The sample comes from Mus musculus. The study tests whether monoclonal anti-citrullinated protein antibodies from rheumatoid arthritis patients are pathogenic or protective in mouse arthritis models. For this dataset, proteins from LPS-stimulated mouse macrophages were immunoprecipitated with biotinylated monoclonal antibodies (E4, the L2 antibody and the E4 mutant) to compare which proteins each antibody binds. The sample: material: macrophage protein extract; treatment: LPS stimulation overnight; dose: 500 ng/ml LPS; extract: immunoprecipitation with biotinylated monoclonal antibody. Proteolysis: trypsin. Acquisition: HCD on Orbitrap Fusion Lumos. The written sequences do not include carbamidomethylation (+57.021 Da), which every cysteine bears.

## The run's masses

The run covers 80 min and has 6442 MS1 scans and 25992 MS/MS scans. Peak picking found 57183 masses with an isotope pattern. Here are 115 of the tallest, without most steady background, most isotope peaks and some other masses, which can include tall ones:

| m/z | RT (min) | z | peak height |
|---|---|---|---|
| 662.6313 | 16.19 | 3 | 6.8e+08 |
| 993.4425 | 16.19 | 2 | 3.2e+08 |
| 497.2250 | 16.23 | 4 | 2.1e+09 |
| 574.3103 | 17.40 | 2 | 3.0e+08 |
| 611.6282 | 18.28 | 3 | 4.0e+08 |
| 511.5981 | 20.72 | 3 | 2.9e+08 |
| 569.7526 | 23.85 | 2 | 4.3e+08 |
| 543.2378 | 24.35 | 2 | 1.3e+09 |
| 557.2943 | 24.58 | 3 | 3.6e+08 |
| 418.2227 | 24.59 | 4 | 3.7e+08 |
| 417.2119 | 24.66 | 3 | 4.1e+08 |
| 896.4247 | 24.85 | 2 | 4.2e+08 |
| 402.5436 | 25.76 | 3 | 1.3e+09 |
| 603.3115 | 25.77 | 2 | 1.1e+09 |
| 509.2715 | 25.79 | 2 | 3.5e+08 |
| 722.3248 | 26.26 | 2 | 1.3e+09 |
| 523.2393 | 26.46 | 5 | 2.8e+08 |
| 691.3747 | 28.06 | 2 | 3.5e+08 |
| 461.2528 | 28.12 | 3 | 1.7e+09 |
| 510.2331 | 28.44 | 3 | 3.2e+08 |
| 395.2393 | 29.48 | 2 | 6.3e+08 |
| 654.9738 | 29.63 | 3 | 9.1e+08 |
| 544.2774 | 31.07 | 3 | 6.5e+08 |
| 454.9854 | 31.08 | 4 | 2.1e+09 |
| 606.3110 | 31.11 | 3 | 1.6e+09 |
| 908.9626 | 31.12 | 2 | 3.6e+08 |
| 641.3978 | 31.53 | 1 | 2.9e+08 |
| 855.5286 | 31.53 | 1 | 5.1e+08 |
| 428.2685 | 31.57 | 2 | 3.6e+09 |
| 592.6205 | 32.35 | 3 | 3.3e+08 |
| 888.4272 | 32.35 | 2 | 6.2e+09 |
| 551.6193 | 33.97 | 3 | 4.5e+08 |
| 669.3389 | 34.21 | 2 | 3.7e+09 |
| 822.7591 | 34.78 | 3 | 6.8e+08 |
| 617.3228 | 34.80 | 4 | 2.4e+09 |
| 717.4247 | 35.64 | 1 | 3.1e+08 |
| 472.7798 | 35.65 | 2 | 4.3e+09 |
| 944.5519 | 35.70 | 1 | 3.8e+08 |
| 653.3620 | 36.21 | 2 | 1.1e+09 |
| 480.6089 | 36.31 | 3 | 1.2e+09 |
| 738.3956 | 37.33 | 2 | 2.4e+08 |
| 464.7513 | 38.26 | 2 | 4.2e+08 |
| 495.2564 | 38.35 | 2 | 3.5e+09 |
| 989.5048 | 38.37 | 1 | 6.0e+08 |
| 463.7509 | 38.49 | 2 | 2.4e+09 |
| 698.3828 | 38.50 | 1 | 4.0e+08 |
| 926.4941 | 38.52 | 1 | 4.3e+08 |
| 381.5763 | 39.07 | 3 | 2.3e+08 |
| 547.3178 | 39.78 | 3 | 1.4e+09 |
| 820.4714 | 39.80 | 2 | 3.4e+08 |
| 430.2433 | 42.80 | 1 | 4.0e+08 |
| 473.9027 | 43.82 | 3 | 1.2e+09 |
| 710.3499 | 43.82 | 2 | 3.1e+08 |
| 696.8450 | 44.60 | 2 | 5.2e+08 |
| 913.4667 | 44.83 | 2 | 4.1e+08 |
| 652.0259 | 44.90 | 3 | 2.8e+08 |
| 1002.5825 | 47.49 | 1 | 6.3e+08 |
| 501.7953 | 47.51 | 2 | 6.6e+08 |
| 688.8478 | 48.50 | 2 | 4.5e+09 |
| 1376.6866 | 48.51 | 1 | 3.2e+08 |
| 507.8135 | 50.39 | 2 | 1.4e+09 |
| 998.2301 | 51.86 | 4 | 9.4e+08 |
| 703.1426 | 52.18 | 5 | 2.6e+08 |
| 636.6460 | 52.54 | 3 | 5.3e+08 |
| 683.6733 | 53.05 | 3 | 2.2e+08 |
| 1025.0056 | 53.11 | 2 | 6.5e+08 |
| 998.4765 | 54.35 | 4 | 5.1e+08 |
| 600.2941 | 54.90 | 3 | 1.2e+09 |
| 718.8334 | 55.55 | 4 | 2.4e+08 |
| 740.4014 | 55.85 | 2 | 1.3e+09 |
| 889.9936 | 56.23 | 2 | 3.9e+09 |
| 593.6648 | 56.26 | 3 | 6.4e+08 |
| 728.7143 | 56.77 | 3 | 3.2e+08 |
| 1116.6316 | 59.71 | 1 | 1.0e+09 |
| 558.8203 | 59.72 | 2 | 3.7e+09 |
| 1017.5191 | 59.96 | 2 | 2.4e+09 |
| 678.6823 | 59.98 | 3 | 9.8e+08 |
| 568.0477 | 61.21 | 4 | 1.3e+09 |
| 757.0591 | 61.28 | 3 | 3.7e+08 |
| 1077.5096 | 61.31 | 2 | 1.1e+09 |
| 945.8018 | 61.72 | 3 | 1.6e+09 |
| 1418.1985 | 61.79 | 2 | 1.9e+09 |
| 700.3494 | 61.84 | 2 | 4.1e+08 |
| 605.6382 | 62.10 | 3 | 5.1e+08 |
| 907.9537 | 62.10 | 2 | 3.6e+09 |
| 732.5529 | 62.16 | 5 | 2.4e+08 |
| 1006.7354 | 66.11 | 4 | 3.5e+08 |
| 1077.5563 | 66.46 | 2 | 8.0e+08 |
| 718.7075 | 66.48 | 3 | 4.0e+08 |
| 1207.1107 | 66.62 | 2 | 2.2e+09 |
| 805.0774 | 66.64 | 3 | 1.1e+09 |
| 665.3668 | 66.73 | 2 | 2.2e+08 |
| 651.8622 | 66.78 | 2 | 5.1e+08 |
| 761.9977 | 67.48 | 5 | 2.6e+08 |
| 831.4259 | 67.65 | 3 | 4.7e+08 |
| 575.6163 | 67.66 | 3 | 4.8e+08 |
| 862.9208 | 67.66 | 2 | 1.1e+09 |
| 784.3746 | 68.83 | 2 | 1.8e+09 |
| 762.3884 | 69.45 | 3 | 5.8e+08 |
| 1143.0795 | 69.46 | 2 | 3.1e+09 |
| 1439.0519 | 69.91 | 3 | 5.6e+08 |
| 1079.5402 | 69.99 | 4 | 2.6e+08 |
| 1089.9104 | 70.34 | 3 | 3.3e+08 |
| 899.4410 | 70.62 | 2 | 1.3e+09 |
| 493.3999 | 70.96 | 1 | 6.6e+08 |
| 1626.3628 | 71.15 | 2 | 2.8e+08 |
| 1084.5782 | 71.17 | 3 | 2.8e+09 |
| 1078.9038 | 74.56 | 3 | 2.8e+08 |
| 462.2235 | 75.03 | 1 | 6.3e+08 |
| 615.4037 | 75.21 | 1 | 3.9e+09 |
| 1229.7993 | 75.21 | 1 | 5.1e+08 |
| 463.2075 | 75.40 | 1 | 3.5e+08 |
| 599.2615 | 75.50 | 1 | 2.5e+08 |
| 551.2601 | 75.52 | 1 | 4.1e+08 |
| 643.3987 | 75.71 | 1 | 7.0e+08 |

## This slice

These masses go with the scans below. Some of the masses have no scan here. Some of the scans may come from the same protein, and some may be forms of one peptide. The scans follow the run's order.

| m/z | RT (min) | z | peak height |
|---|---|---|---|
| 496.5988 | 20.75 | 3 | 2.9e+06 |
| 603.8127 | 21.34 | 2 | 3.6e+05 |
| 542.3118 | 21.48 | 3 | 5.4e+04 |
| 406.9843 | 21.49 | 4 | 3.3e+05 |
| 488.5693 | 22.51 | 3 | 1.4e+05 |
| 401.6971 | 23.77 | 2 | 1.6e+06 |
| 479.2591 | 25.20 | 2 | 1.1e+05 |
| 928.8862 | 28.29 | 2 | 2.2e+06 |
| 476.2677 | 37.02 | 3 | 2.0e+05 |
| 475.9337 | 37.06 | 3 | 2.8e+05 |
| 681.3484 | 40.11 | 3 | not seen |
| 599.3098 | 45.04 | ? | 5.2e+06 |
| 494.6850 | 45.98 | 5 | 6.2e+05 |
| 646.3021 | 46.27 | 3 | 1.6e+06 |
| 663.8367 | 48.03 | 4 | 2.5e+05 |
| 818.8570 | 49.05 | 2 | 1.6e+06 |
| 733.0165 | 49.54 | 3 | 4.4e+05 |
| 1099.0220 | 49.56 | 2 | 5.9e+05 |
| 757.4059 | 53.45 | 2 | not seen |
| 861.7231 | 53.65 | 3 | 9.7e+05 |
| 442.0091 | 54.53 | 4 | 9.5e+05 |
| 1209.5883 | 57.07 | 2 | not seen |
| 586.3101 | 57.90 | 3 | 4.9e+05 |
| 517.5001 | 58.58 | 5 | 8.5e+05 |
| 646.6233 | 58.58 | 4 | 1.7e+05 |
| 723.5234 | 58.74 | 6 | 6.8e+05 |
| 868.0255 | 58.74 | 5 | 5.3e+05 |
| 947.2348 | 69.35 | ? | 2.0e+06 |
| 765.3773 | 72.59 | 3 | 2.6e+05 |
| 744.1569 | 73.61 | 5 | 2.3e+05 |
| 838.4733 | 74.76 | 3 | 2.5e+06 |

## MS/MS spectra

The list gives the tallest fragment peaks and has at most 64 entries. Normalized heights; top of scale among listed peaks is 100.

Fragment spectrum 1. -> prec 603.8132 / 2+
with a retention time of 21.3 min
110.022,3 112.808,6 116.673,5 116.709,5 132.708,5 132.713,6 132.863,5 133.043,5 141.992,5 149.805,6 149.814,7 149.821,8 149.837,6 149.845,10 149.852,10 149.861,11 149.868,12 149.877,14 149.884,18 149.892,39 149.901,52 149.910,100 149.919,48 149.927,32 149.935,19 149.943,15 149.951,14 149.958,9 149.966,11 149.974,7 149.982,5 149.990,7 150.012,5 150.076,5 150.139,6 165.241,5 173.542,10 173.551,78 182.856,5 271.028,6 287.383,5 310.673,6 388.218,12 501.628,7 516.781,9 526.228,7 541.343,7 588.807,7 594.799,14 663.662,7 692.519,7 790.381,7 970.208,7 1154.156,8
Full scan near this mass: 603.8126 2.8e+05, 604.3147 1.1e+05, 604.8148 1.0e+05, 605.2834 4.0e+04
Ion assignments: none
Candidates: none found

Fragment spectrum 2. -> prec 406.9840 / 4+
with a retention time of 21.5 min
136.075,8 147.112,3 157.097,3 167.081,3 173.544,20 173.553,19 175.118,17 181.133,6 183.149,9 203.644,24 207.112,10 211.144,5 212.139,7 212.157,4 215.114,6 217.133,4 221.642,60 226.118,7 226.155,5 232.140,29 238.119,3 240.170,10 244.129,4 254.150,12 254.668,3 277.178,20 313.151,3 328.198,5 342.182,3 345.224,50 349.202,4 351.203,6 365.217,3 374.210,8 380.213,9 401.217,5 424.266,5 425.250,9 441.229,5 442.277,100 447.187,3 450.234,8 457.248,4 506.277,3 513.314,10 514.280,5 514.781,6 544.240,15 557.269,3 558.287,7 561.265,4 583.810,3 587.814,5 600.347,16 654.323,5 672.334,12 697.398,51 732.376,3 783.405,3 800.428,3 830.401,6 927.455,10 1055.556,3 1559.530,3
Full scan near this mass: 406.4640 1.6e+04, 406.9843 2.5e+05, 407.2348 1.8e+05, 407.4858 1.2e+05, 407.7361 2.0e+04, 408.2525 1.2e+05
Ion assignments: y1 = 175.118; internal-PL-CO = 183.149; internal-PL = 211.144; y2-NH3 = 215.114; y4++ = 221.642; b4++ = 226.155; y2 = 232.140; b2-NH3 = 240.170; internal-DK = 244.129; y3-NH3 = 328.198; internal-PPF = 342.182; y3 = 345.224; y7++ = 349.202; y4-H2O = 424.266; y4-NH3 = 425.250; y4 = 442.277; internal-PFSD = 447.187; y5 = 513.314; y10++ = 514.280; internal-PPFSD = 544.240; b11-NH3++ = 583.810; y11++ = 587.814; y6 = 600.347; internal-PPFSDK = 672.334; y7 = 697.398; b7-NH3 = 783.405; b7 = 800.428
Candidates:
  KKPPFSDKPSAPLGR (0.99)

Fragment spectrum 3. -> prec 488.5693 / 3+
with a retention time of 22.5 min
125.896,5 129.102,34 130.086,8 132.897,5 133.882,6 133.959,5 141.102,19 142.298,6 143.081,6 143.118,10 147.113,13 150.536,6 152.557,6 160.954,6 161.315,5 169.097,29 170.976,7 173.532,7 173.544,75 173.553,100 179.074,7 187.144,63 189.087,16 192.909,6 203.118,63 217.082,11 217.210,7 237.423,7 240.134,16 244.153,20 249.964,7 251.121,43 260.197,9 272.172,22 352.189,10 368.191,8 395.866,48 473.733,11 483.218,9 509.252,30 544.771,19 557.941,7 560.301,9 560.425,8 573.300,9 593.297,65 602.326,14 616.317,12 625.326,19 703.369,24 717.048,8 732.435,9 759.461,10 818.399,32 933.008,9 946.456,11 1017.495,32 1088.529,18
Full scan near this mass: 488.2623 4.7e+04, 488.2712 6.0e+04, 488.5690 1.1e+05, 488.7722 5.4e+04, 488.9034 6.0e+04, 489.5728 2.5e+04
Ion assignments: internal-PAA = 240.134; y4++ = 244.153; a2 = 251.121; y2 = 272.172; y6++ = 352.189; internal-PAAQ = 368.191; y11+++ = 395.866; y8++ = 473.733; internal-PAAQD = 483.218; y9++ = 509.252; y10++ = 544.771; y11++ = 593.297; y5 = 602.326; y6 = 703.369; y7 = 818.399; y8 = 946.456; y9 = 1017.495; y10 = 1088.529
Candidates:
  FMPAAQDTDSKPR (0.99)

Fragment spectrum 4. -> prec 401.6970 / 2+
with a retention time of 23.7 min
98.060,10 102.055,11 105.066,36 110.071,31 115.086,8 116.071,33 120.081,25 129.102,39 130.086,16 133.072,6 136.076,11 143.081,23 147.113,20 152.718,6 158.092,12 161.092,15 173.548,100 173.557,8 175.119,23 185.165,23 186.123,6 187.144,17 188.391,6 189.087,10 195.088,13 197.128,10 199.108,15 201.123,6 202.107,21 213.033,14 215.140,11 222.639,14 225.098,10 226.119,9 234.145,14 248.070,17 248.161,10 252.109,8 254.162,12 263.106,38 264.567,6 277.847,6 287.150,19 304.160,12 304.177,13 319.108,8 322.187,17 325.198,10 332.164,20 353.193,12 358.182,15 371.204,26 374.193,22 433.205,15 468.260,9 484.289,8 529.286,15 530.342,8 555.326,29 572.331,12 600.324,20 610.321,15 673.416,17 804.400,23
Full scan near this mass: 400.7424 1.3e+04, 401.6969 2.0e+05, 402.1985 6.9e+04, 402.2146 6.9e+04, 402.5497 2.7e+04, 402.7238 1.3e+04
Ion assignments: immonium H = 110.071; y1-H2O = 129.102; y1-NH3 = 130.086; y1 = 147.113; y2 = 234.145; b3 = 319.108; y3-H2O = 353.193; y3 = 371.204; y4 = 484.289
Candidates:
  TCGIHSK (0.85)

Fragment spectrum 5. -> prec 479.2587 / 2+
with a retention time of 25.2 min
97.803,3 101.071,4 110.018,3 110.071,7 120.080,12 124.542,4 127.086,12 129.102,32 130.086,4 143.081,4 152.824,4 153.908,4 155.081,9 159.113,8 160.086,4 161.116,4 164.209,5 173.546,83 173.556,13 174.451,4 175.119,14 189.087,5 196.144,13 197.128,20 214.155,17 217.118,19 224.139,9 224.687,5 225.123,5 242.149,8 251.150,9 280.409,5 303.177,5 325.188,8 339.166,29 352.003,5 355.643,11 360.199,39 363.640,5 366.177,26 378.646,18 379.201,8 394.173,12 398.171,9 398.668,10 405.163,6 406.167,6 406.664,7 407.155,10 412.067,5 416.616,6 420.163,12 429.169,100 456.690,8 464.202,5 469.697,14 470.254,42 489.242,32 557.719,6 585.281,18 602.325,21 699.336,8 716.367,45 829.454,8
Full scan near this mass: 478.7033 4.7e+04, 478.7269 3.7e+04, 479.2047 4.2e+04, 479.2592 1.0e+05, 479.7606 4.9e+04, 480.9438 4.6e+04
Ion assignments: a1 = 101.071; y1 = 175.119; a2 = 214.155; b2-H2O = 224.139; b2-NH3 = 225.123; b2 = 242.149; y2 = 303.177; b3-NH3 = 339.166; y3 = 360.199; prec-H2O++ = 470.254; y4 = 489.242; y5 = 602.325; y6-NH3 = 699.336; y6 = 716.367; y7 = 829.454
Candidates:
  QLNLEGQR (0.99)

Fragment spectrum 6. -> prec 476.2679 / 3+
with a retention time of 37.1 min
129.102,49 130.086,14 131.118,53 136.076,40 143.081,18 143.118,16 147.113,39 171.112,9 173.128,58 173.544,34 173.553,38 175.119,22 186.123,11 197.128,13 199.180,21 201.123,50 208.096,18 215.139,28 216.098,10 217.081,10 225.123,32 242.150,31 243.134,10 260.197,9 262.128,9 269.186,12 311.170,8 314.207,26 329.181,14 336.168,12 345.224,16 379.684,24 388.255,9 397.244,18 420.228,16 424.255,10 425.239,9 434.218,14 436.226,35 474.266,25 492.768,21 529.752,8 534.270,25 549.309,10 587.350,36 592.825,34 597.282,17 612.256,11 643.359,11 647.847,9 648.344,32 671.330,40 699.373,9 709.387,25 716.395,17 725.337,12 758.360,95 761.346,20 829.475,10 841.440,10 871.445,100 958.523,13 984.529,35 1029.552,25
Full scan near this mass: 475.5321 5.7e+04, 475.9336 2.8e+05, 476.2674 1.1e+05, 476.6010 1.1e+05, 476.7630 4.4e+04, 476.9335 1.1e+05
Ion assignments: y1-H2O = 129.102; y1-NH3 = 130.086; y1 = 147.113; internal-SL-CO = 173.128; internal-SL = 201.123; internal-QS = 216.098; b2-NH3 = 225.123; b2 = 242.150; y2 = 260.197; b3-H2O = 311.170; internal-SLI = 314.207; b3 = 329.181; y5++ = 336.168; y6++ = 379.684; y3 = 420.228; b4-H2O = 424.255; b4-NH3 = 425.239; y7++ = 436.226; y8++ = 492.768; y4 = 534.270; y9++ = 549.309; y10++ = 592.825; y11-H2O++ = 647.847; y11-NH3++ = 648.344; y5 = 671.330; y6 = 758.360; y7 = 871.445; y8 = 984.529
Candidates:
  LQSLILSHNCLK with an M+1 precursor (0.99)

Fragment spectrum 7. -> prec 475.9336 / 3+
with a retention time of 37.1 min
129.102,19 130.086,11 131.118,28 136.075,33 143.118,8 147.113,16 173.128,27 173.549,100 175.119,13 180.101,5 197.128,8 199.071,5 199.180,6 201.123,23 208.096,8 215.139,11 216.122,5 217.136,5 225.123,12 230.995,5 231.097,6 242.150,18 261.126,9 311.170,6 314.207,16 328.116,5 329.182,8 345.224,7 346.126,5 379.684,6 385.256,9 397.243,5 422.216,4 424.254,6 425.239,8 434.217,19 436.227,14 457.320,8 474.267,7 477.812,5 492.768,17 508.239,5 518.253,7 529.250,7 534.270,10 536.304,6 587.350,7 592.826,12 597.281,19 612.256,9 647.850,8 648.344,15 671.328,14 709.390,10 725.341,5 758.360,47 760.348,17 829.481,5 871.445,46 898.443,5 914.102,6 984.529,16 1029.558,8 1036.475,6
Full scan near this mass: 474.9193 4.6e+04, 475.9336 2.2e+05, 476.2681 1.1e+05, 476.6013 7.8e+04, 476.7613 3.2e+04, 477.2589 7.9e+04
Ion assignments: y1-H2O = 129.102; y1-NH3 = 130.086; y1 = 147.113; b2-NH3 = 225.123; b2 = 242.150; b3-H2O = 311.170; internal-SLI = 314.207; b3 = 329.182; y6++ = 379.684; b4-H2O = 424.254; b4-NH3 = 425.239; y7++ = 436.227; y8++ = 492.768; y4 = 534.270; y10++ = 592.826; y11-H2O++ = 647.850; y11-NH3++ = 648.344; y5 = 671.328; y6 = 758.360; y7 = 871.445; y8 = 984.529
Candidates:
  LQSLILSHNCLK (0.99)

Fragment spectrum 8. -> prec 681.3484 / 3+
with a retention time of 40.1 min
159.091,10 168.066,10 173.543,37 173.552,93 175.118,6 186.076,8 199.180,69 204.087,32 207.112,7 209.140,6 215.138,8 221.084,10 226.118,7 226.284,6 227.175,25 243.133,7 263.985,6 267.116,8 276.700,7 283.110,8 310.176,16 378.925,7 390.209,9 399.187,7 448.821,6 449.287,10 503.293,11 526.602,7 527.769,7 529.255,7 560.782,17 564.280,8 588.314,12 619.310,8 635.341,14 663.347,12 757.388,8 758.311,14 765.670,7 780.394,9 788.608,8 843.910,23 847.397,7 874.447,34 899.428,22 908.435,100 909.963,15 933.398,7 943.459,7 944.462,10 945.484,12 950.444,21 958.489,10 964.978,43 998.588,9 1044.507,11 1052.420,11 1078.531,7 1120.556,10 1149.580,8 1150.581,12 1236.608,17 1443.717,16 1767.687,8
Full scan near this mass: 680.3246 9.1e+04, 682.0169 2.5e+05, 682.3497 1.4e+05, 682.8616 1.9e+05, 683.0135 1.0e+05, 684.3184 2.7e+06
Ion assignments: a2 = 199.180; b2 = 227.175; y2 = 310.176; y5 = 635.341; y15++ = 843.910; y16-H2O++ = 899.428; y16++ = 908.435; y8 = 950.444; y17++ = 964.978; y9 = 1078.531; y10 = 1149.580; y11 = 1236.608
Candidates:
  ILESSLYSAKGEEPVEYK (0.99)

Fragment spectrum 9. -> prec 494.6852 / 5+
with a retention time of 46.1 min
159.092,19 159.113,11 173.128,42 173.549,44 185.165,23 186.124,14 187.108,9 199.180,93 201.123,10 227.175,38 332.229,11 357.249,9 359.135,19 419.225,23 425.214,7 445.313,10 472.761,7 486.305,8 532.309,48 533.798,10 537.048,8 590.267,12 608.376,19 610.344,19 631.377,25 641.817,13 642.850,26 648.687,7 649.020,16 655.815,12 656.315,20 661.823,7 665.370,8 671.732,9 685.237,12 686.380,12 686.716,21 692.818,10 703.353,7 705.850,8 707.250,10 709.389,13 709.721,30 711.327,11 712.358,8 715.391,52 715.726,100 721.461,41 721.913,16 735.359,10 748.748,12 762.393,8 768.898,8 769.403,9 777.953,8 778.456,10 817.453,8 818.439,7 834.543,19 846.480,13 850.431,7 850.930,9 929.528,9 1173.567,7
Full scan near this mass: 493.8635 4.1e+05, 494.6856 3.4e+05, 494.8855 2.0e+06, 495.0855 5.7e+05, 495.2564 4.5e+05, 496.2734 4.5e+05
Ion assignments: a2 = 199.180; b2 = 227.175; y3 = 332.229; y4 = 445.313; y8++ = 486.305; y5 = 608.376; y15+++ = 610.344; y16+++ = 648.687; y16+++ isotope = 649.020; y17+++ = 686.380; y17+++ isotope = 686.716; y18+++ = 715.391; y18+++ isotope = 715.726; y6 = 721.461; y13++ = 777.953; y13++ isotope = 778.456; b14++ = 818.439; y7 = 834.543; y14++ = 846.480
Candidates:
  LLVSLDHHIIENNHILYLGKK (0.99)

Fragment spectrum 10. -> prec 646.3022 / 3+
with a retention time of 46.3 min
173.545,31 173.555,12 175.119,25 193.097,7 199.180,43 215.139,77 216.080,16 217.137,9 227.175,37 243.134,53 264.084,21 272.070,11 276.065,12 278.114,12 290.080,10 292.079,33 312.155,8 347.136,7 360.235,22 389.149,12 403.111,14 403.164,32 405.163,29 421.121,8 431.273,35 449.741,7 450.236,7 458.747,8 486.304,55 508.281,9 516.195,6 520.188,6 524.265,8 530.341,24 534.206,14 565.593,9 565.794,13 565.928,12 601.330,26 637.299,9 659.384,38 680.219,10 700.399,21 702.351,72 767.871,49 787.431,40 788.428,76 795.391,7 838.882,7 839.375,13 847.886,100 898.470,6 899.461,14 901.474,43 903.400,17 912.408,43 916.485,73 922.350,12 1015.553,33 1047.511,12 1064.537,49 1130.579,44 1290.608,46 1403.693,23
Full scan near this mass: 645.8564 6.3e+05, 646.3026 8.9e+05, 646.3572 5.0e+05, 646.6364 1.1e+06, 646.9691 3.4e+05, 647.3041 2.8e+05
Ion assignments: y1 = 175.119; a2 = 215.139; b2 = 243.134; internal-CM-CO = 264.084; internal-EC-H2O = 272.070; internal-CD = 276.065; internal-EC = 290.080; internal-CM = 292.079; y3 = 360.235; internal-LCD = 389.149; internal-ECM-H2O = 403.111; b3 = 403.164; internal-CML = 405.163; internal-ECM = 421.121; y4 = 431.273; y8-H2O++ = 449.741; y8-NH3++ = 450.236; y8++ = 458.747; y9++ = 508.281; b4-H2O = 516.195; internal-MLCD = 520.188; y5 = 530.341; b4 = 534.206; y14+++ = 565.593; y10++ = 565.794; y14+++ isotope = 565.928; y11-NH3++ = 637.299; y6 = 659.384; y12++ = 702.351; y13++ = 767.871; y7 = 788.428; y14-H2O++ = 838.882; y14-NH3++ = 839.375; y14++ = 847.886; y8-H2O = 898.470; y8-NH3 = 899.461; y15-H2O++ = 903.400; y15++ = 912.408; y8 = 916.485; b7 = 922.350; y9 = 1015.553; y10 = 1130.579; y11 = 1290.608; y12 = 1403.693
Candidates:
  IECMLCDVQEEVAGKR (0.99)

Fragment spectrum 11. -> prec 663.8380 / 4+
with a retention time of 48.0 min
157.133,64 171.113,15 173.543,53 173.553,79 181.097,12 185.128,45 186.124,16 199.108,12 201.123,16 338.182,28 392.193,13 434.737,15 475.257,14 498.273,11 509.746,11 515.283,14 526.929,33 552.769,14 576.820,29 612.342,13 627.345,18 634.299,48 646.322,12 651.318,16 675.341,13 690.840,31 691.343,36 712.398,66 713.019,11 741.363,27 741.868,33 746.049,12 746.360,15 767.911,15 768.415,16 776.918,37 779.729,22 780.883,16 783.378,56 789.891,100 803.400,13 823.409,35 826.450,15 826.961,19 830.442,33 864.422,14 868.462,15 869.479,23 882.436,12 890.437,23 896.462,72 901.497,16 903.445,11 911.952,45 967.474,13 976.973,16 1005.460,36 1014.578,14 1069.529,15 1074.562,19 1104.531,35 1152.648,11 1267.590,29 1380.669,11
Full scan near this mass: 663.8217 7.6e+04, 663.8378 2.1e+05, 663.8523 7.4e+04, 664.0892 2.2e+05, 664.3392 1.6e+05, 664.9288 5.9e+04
Ion assignments: a2 = 157.133; internal-PT-CO = 171.113; internal-PT-H2O = 181.097; b2 = 185.128; internal-GK = 186.124; internal-PT = 199.108; internal-TV = 201.123; internal-PTIY = 475.257; b5-H2O = 498.273; y13+++ = 526.929; y9++ = 552.769; y10++ = 634.299; y16+++ = 651.318; y5 = 675.341; y11++ = 690.840; y11++ isotope = 691.343; y18+++ = 713.019; y12++ = 741.363; y12++ isotope = 741.868; y19+++ = 746.049; y20+++ = 779.729; y13-H2O++ = 780.883; y13++ = 789.891; y6 = 803.400; y21+++ = 823.409; b8 = 830.442; y7 = 890.437; y15-NH3++ = 903.445; y15++ = 911.952; y16-H2O++ = 967.474; y8 = 1005.460; b10 = 1074.562; y9 = 1104.531; y10 = 1267.590; y11 = 1380.669
Candidates:
  ALMTVGKEPFPTIYVDSQKENER (0.99)

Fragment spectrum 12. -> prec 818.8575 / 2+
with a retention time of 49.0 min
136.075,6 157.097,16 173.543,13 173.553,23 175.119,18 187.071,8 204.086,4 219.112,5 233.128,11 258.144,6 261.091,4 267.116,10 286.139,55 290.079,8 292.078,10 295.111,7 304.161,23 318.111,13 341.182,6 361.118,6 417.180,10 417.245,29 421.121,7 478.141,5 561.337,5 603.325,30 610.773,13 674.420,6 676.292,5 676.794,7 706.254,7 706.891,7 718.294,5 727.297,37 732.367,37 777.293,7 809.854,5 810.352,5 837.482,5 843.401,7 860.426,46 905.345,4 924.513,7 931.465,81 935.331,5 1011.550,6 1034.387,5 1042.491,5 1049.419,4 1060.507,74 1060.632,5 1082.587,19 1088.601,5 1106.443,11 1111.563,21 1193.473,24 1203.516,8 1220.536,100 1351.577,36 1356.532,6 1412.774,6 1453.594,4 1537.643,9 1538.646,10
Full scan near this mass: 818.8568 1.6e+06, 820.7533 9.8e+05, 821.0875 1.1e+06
Ion assignments: b2 = 157.097; y1 = 175.119; internal-GE = 187.071; a3 = 258.144; internal-EM = 261.091; b3 = 286.139; internal-CE = 290.079; internal-MC = 292.078; y2 = 304.161; internal-GEM = 318.111; internal-CEA = 361.118; b4 = 417.180; y3 = 417.245; internal-EMC = 421.121; internal-GEMC = 478.141; y4 = 603.325; y9++ = 610.773; y10++ = 676.292; y10++ isotope = 676.794; b6 = 706.254; y5 = 732.367; b7 = 777.293; prec-H2O++ = 809.854; prec-NH3++ = 810.352; y6-NH3 = 843.401; y6 = 860.426; b8 = 905.345; y7 = 931.465; b9 = 1034.387; y8-H2O = 1042.491; y8 = 1060.507; y9-NH3 = 1203.516; y9 = 1220.536; y10 = 1351.577; y12 = 1537.643; y12 isotope = 1538.646
Candidates:
  VGEMCEAQEWIER (0.99)

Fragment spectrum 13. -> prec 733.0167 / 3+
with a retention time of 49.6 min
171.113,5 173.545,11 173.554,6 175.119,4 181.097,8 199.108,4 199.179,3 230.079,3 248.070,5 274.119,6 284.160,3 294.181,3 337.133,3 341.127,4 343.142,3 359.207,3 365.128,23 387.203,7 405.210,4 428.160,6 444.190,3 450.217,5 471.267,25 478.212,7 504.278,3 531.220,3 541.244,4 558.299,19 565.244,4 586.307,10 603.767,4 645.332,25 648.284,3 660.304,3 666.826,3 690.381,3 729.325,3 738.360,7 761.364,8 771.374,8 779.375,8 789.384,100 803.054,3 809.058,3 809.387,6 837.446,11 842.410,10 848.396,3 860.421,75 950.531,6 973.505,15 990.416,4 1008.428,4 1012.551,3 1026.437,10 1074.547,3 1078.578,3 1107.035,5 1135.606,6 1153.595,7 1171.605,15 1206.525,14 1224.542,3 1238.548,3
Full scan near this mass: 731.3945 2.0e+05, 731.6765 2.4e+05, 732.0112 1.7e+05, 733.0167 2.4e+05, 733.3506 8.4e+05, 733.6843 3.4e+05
Ion assignments: internal-PT-CO = 171.113; y1 = 175.119; internal-PT-H2O = 181.097; internal-PT = 199.108; internal-SC = 248.070; internal-CI = 274.119; a3 = 337.133; b3 = 365.128; a4 = 450.217; y4 = 471.267; b4 = 478.212; y5 = 558.299; b5 = 565.244; y12++ = 586.307; y6 = 645.332; b6-H2O = 648.284; b7-H2O = 761.364; y8-H2O = 771.374; b7 = 779.375; y8 = 789.384; y9-H2O = 842.410; b8-H2O = 848.396; y9 = 860.421; y10 = 973.505; b9-H2O = 1008.428; b9 = 1026.437; y11 = 1074.547; y12-H2O = 1153.595; y12 = 1171.605; b11-H2O = 1206.525; b11 = 1224.542
Candidates:
  FGCISTLSCPTLAGSSSPAQR (0.99)

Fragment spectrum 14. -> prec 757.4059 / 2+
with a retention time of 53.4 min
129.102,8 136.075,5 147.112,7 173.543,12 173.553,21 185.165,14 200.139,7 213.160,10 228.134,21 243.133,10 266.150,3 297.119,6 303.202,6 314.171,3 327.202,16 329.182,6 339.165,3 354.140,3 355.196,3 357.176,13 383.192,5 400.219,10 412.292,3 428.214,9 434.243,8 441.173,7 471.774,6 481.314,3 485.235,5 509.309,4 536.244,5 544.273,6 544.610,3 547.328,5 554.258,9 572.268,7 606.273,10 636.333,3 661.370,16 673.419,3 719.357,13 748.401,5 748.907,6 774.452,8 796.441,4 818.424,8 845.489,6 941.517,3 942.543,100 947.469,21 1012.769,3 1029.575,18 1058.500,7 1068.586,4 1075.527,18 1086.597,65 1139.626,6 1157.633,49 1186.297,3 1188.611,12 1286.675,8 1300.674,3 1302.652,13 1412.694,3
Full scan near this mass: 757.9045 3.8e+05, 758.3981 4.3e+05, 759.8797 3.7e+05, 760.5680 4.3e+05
Ion assignments: y1-H2O = 129.102; y1 = 147.112; a3 = 200.139; b3 = 228.134; internal-LE = 243.133; y3 = 303.202; internal-LEA = 314.171; a4 = 329.182; b4-H2O = 339.165; b4 = 357.176; a5 = 400.219; b5 = 428.214; y4 = 434.243; y9++ = 471.774; b6 = 485.235; internal-PAINL = 509.309; a7 = 544.273; y5 = 547.328; b7-H2O = 554.258; b7 = 572.268; y6 = 661.370; prec-H2O++ = 748.401; prec-H2O++ isotope = 748.907; y7 = 774.452; y8 = 845.489; y9 = 942.543; y10 = 1029.575; y11-H2O = 1068.586; y11 = 1086.597; y12-H2O = 1139.626; y12 = 1157.633; y13 = 1286.675
Candidates:
  GGLEAGSPAINLMGVK (0.99)
Likely interfering peptide: IVNLQEVLSENEK, charge 2, m/z 757.91; its peaks: b2 = 213.160; b3 = 327.202; y5 = 606.273; y6 = 719.357; y7 = 818.424; y8 = 947.469; y9 = 1075.527; y10 = 1188.611; y11 = 1302.652

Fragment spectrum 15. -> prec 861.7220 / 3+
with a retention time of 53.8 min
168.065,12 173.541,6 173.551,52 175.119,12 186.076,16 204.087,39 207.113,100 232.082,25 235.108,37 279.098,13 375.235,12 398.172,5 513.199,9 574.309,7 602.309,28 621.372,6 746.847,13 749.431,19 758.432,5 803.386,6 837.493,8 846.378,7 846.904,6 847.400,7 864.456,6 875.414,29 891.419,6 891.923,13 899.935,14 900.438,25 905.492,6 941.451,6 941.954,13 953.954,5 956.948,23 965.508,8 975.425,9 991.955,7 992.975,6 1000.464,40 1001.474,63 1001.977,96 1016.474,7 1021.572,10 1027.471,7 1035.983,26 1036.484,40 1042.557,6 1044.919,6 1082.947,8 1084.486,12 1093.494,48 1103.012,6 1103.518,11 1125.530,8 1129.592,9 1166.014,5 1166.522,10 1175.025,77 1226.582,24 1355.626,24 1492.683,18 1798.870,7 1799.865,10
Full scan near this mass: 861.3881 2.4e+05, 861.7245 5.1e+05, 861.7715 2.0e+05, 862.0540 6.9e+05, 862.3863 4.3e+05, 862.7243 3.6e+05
Ion assignments: y1 = 175.119; a2 = 207.113; b2 = 235.108; internal-YD = 279.098; y3 = 375.235; b3 = 398.172; b4 = 513.199; y5 = 621.372; y12++ = 746.847; y6 = 749.431; y13++ = 803.386; y14++ = 846.904; y14++ isotope = 847.400; y7 = 864.456; y15++ = 875.414; y16++ = 956.948; y8 = 965.508; y17-NH3++ = 991.955; y17++ = 1000.464; y18-NH3++ = 1027.471; y18++ = 1035.983; y18++ isotope = 1036.484; y19-H2O++ = 1084.486; y19++ = 1093.494; y9 = 1125.530; y20-H2O++ = 1166.014; y20-NH3++ = 1166.522; y20++ = 1175.025; y10 = 1226.582; y11 = 1355.626; y12 = 1492.683
Candidates:
  SFYDASYGSLHETCTDQFVSLR (0.99)

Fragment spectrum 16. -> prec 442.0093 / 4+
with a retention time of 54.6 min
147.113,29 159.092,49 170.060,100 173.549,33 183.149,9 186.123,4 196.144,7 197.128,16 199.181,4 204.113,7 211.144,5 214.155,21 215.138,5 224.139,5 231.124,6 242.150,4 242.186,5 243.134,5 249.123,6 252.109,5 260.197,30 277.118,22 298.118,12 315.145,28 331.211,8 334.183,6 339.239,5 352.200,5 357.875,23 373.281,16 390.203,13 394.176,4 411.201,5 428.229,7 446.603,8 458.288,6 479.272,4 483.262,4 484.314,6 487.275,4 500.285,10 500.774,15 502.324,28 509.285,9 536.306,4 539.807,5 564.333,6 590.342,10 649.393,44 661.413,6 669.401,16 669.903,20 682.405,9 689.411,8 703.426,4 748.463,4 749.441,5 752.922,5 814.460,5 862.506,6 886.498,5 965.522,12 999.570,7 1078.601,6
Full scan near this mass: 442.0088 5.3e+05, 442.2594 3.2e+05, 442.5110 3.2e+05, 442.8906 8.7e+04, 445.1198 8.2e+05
Ion assignments: y1 = 147.113; immonium W = 159.092; internal-IP-CO = 183.149; internal-IP = 211.144; internal-QI-CO = 214.155; internal-EI-CO = 215.138; internal-QI = 242.150; y2-H2O = 242.186; internal-EI = 243.134; internal-FE-CO = 249.123; internal-HN = 252.109; y2 = 260.197; internal-FE = 277.118; b2-NH3 = 298.118; b2 = 315.145; internal-PIK = 339.239; y3 = 373.281; internal-FEI = 390.203; b3-NH3 = 411.201; b3 = 428.229; y11+++ = 446.603; internal-KHNV = 479.272; y4-H2O = 484.314; y8++ = 500.285; b8-NH3++ = 500.774; y4 = 502.324; b8++ = 509.285; y9++ = 564.333; internal-PIKHN = 590.342; y5 = 649.393; y11++ = 669.401; y11++ isotope = 669.903; internal-PIKHNV = 689.411; y6 = 748.463; b6-NH3 = 749.441; y7 = 862.506; b7-NH3 = 886.498; y8 = 999.570
Candidates:
  WQIPIKHNVFEILK (0.99)

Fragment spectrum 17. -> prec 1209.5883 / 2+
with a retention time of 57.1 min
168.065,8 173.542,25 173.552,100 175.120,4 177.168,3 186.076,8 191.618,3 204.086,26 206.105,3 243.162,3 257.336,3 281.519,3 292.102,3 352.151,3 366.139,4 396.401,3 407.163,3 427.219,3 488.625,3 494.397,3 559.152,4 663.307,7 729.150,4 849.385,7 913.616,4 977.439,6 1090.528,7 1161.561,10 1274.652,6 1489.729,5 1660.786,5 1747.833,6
Ion assignments: y1 = 175.120; y6 = 663.307; y7 = 849.385; y8 = 977.439; y9 = 1090.528; y10 = 1161.561; y11 = 1274.652; y14 = 1489.729; y16 = 1660.786; y17 = 1747.833
Candidates:
  SNELNLSGNSGALALQWSSGEQR (0.90)

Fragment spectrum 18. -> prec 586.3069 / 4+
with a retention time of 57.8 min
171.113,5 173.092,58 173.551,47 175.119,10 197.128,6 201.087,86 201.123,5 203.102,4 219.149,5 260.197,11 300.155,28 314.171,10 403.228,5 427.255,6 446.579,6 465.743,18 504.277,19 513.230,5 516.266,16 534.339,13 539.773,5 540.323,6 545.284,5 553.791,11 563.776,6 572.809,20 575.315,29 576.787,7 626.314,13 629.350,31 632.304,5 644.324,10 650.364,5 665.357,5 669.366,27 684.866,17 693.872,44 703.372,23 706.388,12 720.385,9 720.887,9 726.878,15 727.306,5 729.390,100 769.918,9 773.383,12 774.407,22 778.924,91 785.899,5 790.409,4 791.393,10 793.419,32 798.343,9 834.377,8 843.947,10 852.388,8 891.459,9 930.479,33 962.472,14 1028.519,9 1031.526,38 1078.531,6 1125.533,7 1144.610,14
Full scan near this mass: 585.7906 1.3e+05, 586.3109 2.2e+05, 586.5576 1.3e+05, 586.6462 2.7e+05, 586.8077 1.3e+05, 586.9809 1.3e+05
Ion assignments: b3++ = 173.092; y2 = 260.197; y12+++ = 446.579; b5-H2O = 513.230; b6-H2O = 626.314; b6 = 644.324; y12++ = 669.366; y13++ = 726.878; b7-H2O = 773.383; y7 = 790.409; b7 = 791.393; y8 = 891.459; y9 = 1028.519
Candidates:
  ESKADIFVDPVLHTACALDIK (0.90)
Likely interfering peptide: AEVAELLTHSGDFLVR, charge 3, m/z 586.31; its peaks: y1 = 175.119; b2 = 201.087; b3 = 300.155; y4 = 534.339; y6 = 706.388; y7 = 793.419; y8 = 930.479; y9 = 1031.526; y10 = 1144.610

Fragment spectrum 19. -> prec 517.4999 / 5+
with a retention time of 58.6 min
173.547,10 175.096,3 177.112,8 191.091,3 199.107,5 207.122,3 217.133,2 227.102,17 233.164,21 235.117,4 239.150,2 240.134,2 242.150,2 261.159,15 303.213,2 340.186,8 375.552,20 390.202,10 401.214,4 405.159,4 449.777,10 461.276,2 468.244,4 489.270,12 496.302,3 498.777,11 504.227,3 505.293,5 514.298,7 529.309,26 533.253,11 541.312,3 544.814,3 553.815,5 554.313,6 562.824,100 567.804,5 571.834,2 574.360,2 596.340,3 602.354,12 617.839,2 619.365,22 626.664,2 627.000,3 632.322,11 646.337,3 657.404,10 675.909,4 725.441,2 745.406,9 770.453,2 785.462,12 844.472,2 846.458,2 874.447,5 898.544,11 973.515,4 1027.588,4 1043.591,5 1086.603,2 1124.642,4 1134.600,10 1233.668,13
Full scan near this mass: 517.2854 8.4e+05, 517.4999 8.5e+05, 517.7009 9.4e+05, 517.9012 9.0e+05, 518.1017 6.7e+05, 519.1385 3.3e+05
Ion assignments: internal-PE-CO = 199.107; internal-PE = 227.102; a2 = 233.164; internal-IQ = 242.150; b2 = 261.159; y2 = 303.213; internal-LPE = 340.186; y9+++ = 375.552; b3 = 390.202; internal-PFC = 405.159; y7++ = 449.777; a4 = 461.276; internal-PEIQ = 468.244; b4 = 489.270; internal-PFCV = 504.227; y8-H2O++ = 505.293; y8++ = 514.298; y4 = 529.309; internal-KPFC = 533.253; y9-H2O++ = 553.815; y9-NH3++ = 554.313; y9++ = 562.824; b9++ = 567.804; a5 = 574.360; internal-PEIQK = 596.340; b5 = 602.354; y10++ = 619.365; y5 = 657.404; y11++ = 675.909; y12++ = 725.441; y6 = 785.462; y7 = 898.544; y8 = 1027.588; y9 = 1124.642; b9 = 1134.600; b10 = 1233.668
Candidates:
  FLEVIKPFCVILPEIQKPERK (0.99)

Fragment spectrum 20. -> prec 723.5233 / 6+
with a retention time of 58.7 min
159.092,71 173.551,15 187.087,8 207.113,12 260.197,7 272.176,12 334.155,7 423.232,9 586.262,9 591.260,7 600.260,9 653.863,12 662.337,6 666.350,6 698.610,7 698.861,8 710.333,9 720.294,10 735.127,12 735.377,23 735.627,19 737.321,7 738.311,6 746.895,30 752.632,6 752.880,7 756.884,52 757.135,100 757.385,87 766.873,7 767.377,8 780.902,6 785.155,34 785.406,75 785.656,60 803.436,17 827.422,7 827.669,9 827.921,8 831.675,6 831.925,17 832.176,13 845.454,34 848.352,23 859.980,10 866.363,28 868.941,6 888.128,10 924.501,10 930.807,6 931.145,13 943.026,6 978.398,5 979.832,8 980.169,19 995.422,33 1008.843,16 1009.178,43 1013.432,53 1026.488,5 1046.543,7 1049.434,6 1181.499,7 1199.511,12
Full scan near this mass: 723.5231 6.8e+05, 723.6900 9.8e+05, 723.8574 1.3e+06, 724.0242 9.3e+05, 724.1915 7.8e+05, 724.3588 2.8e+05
Ion assignments: immonium W = 159.092; y2 = 260.197; y7++ = 423.232; internal-PQCTV = 586.262; b9-H2O++ = 591.260; b9++ = 600.260; y11++ = 653.863; b6-H2O = 720.294; b6 = 738.311; y13++ = 746.895; y14++ = 803.436; y7 = 845.454; b7-H2O = 848.352; y15++ = 859.980; b7 = 866.363; y16++ = 924.501; y24+++ = 930.807; y24+++ isotope = 931.145; y25+++ = 979.832; y25+++ isotope = 980.169; b8-H2O = 995.422; y26+++ = 1008.843; y26+++ isotope = 1009.178; b8 = 1013.432; y27+++ = 1046.543; b9-H2O = 1181.499; b9 = 1199.511
Candidates:
  EQVHEDQFWLSFEGRPMEDKELLGEYGLKPQCTVIK (0.90)

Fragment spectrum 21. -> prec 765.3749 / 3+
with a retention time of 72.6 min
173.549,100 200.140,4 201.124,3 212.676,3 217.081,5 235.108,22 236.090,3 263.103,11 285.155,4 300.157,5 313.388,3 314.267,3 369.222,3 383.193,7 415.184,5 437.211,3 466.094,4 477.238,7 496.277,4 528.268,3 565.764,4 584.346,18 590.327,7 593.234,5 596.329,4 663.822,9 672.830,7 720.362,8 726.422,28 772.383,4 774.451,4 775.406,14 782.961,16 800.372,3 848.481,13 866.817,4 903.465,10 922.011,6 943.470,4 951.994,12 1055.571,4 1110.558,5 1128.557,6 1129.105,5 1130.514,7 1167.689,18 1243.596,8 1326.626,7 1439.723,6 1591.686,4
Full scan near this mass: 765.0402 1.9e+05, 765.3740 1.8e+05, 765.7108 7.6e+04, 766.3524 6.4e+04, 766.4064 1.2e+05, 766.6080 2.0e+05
Ion assignments: a2 = 235.108; b2 = 263.103; y4 = 477.238; y5 = 590.327; y7 = 775.406; y8 = 903.465
Candidates:
  DFEPGIDIFENIQNAINTSR with an M+1 precursor (0.90)

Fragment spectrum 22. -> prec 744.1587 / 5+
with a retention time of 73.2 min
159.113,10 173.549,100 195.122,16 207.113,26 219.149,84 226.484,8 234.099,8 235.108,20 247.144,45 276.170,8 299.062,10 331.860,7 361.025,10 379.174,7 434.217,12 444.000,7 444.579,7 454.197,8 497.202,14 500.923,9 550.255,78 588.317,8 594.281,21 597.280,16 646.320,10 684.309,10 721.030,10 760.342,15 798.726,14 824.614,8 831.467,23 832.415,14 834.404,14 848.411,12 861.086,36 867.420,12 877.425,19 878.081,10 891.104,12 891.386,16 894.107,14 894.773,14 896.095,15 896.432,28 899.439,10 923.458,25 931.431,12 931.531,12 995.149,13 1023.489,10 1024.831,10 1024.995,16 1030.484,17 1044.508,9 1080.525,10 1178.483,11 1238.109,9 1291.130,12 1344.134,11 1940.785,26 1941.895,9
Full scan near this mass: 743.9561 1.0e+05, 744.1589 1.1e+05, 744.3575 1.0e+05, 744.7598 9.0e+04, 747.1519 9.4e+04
Ion assignments: none
Candidates: unknown

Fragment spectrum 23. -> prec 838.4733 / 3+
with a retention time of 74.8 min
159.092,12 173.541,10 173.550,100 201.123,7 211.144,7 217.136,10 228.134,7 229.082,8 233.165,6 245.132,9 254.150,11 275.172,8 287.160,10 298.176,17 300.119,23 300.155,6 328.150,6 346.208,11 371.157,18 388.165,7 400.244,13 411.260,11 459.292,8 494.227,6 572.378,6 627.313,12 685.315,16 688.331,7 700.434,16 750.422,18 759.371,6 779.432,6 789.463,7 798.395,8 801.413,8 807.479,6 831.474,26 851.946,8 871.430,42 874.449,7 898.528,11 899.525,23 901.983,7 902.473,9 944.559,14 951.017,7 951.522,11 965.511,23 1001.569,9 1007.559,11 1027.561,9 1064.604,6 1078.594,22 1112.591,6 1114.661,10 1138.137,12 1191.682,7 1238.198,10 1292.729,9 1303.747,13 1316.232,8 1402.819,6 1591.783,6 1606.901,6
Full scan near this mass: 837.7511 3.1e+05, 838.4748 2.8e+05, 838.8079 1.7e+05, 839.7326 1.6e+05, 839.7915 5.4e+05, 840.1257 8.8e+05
Ion assignments: y2-NH3 = 201.123; b3-H2O = 254.150; y3 = 275.172; y4 = 346.208; y5 = 459.292; y6 = 572.378; b6-H2O = 627.313; y7 = 700.434; y8 = 831.474; b9 = 902.473; y9 = 944.559; b11 = 1112.591; y11 = 1114.661
Candidates:
  GTLMELGISPIVTSGLIMQLLAGAK (0.90)

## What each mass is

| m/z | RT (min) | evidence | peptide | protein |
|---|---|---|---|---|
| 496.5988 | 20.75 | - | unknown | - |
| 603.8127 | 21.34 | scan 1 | unknown | - |
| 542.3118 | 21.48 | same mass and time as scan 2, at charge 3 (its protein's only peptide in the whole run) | KKPPFSDKPSAPLGR | Lcp2 (rests on one peptide) |
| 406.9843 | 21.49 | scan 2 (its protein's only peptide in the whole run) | KKPPFSDKPSAPLGR | Lcp2 (rests on one peptide) |
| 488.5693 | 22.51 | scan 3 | FMPAAQDTDSKPR | Fyb1 |
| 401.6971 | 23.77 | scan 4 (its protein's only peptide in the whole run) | TCGIHSK | Enpp3 (rests on one peptide) |
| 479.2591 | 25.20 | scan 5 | QLNLEGQR | Tlr13 |
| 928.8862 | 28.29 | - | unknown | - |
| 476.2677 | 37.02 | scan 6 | LQSLILSHNCLK with an M+1 precursor | Tlr13 |
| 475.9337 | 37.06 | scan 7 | LQSLILSHNCLK | Tlr13 |
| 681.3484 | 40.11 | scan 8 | ILESSLYSAKGEEPVEYK | Itga5 |
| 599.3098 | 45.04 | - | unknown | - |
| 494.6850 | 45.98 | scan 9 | LLVSLDHHIIENNHILYLGKK | Parp9 |
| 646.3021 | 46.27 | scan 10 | IECMLCDVQEEVAGKR | Parp9 |
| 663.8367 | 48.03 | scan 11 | ALMTVGKEPFPTIYVDSQKENER | Nars1 |
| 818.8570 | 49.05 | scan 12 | VGEMCEAQEWIER | Parp9 |
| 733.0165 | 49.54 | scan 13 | FGCISTLSCPTLAGSSSPAQR | Parp9 |
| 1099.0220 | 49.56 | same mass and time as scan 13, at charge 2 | FGCISTLSCPTLAGSSSPAQR | Parp9 |
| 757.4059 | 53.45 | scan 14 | GGLEAGSPAINLMGVK | Parp9 |
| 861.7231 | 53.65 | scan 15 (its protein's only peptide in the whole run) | SFYDASYGSLHETCTDQFVSLR | Il1a (rests on one peptide) |
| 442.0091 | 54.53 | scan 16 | WQIPIKHNVFEILK | Parp9 |
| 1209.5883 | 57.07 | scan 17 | SNELNLSGNSGALALQWSSGEQR | Parp9 |
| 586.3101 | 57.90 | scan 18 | ESKADIFVDPVLHTACALDIK | Glg1 |
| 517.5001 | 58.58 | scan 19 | FLEVIKPFCVILPEIQKPERK | Sec61a1 |
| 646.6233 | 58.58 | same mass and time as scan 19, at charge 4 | FLEVIKPFCVILPEIQKPERK | Sec61a1 |
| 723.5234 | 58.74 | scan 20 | EQVHEDQFWLSFEGRPMEDKELLGEYGLKPQCTVIK | Isg15 |
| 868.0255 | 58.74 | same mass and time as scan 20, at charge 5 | EQVHEDQFWLSFEGRPMEDKELLGEYGLKPQCTVIK | Isg15 |
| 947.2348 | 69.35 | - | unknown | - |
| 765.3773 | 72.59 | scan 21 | DFEPGIDIFENIQNAINTSR with an M+1 precursor | Tlr13 |
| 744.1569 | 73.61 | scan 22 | unknown | - |
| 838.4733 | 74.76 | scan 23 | GTLMELGISPIVTSGLIMQLLAGAK | Sec61a1 (or a close relative) |

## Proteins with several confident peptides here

- Scans 5, 6, 7 and 21: 3 peptides of Toll-like receptor 13 (Tlr13, Q6R5N8). These scans cover residues 518-529, 597-604 and 872-891 of its 991 residues.
- Scans 9, 10, 12, 13, 14, 16 and 17: 7 peptides of Protein mono-ADP-ribosyltransferase PARP9 (Parp9, Q8CAS9). These scans cover residues 63-76, 90-110, 492-514, 516-565 and 608-623 of its 866 residues.
- Scans 19 and 23: 2 peptides of Protein transport protein Sec61 subunit alpha isoform 1 (Sec61a1, P61620). These scans cover residues 5-25 and 74-98 of its 476 residues. 1 of the peptides could also come from a close relative.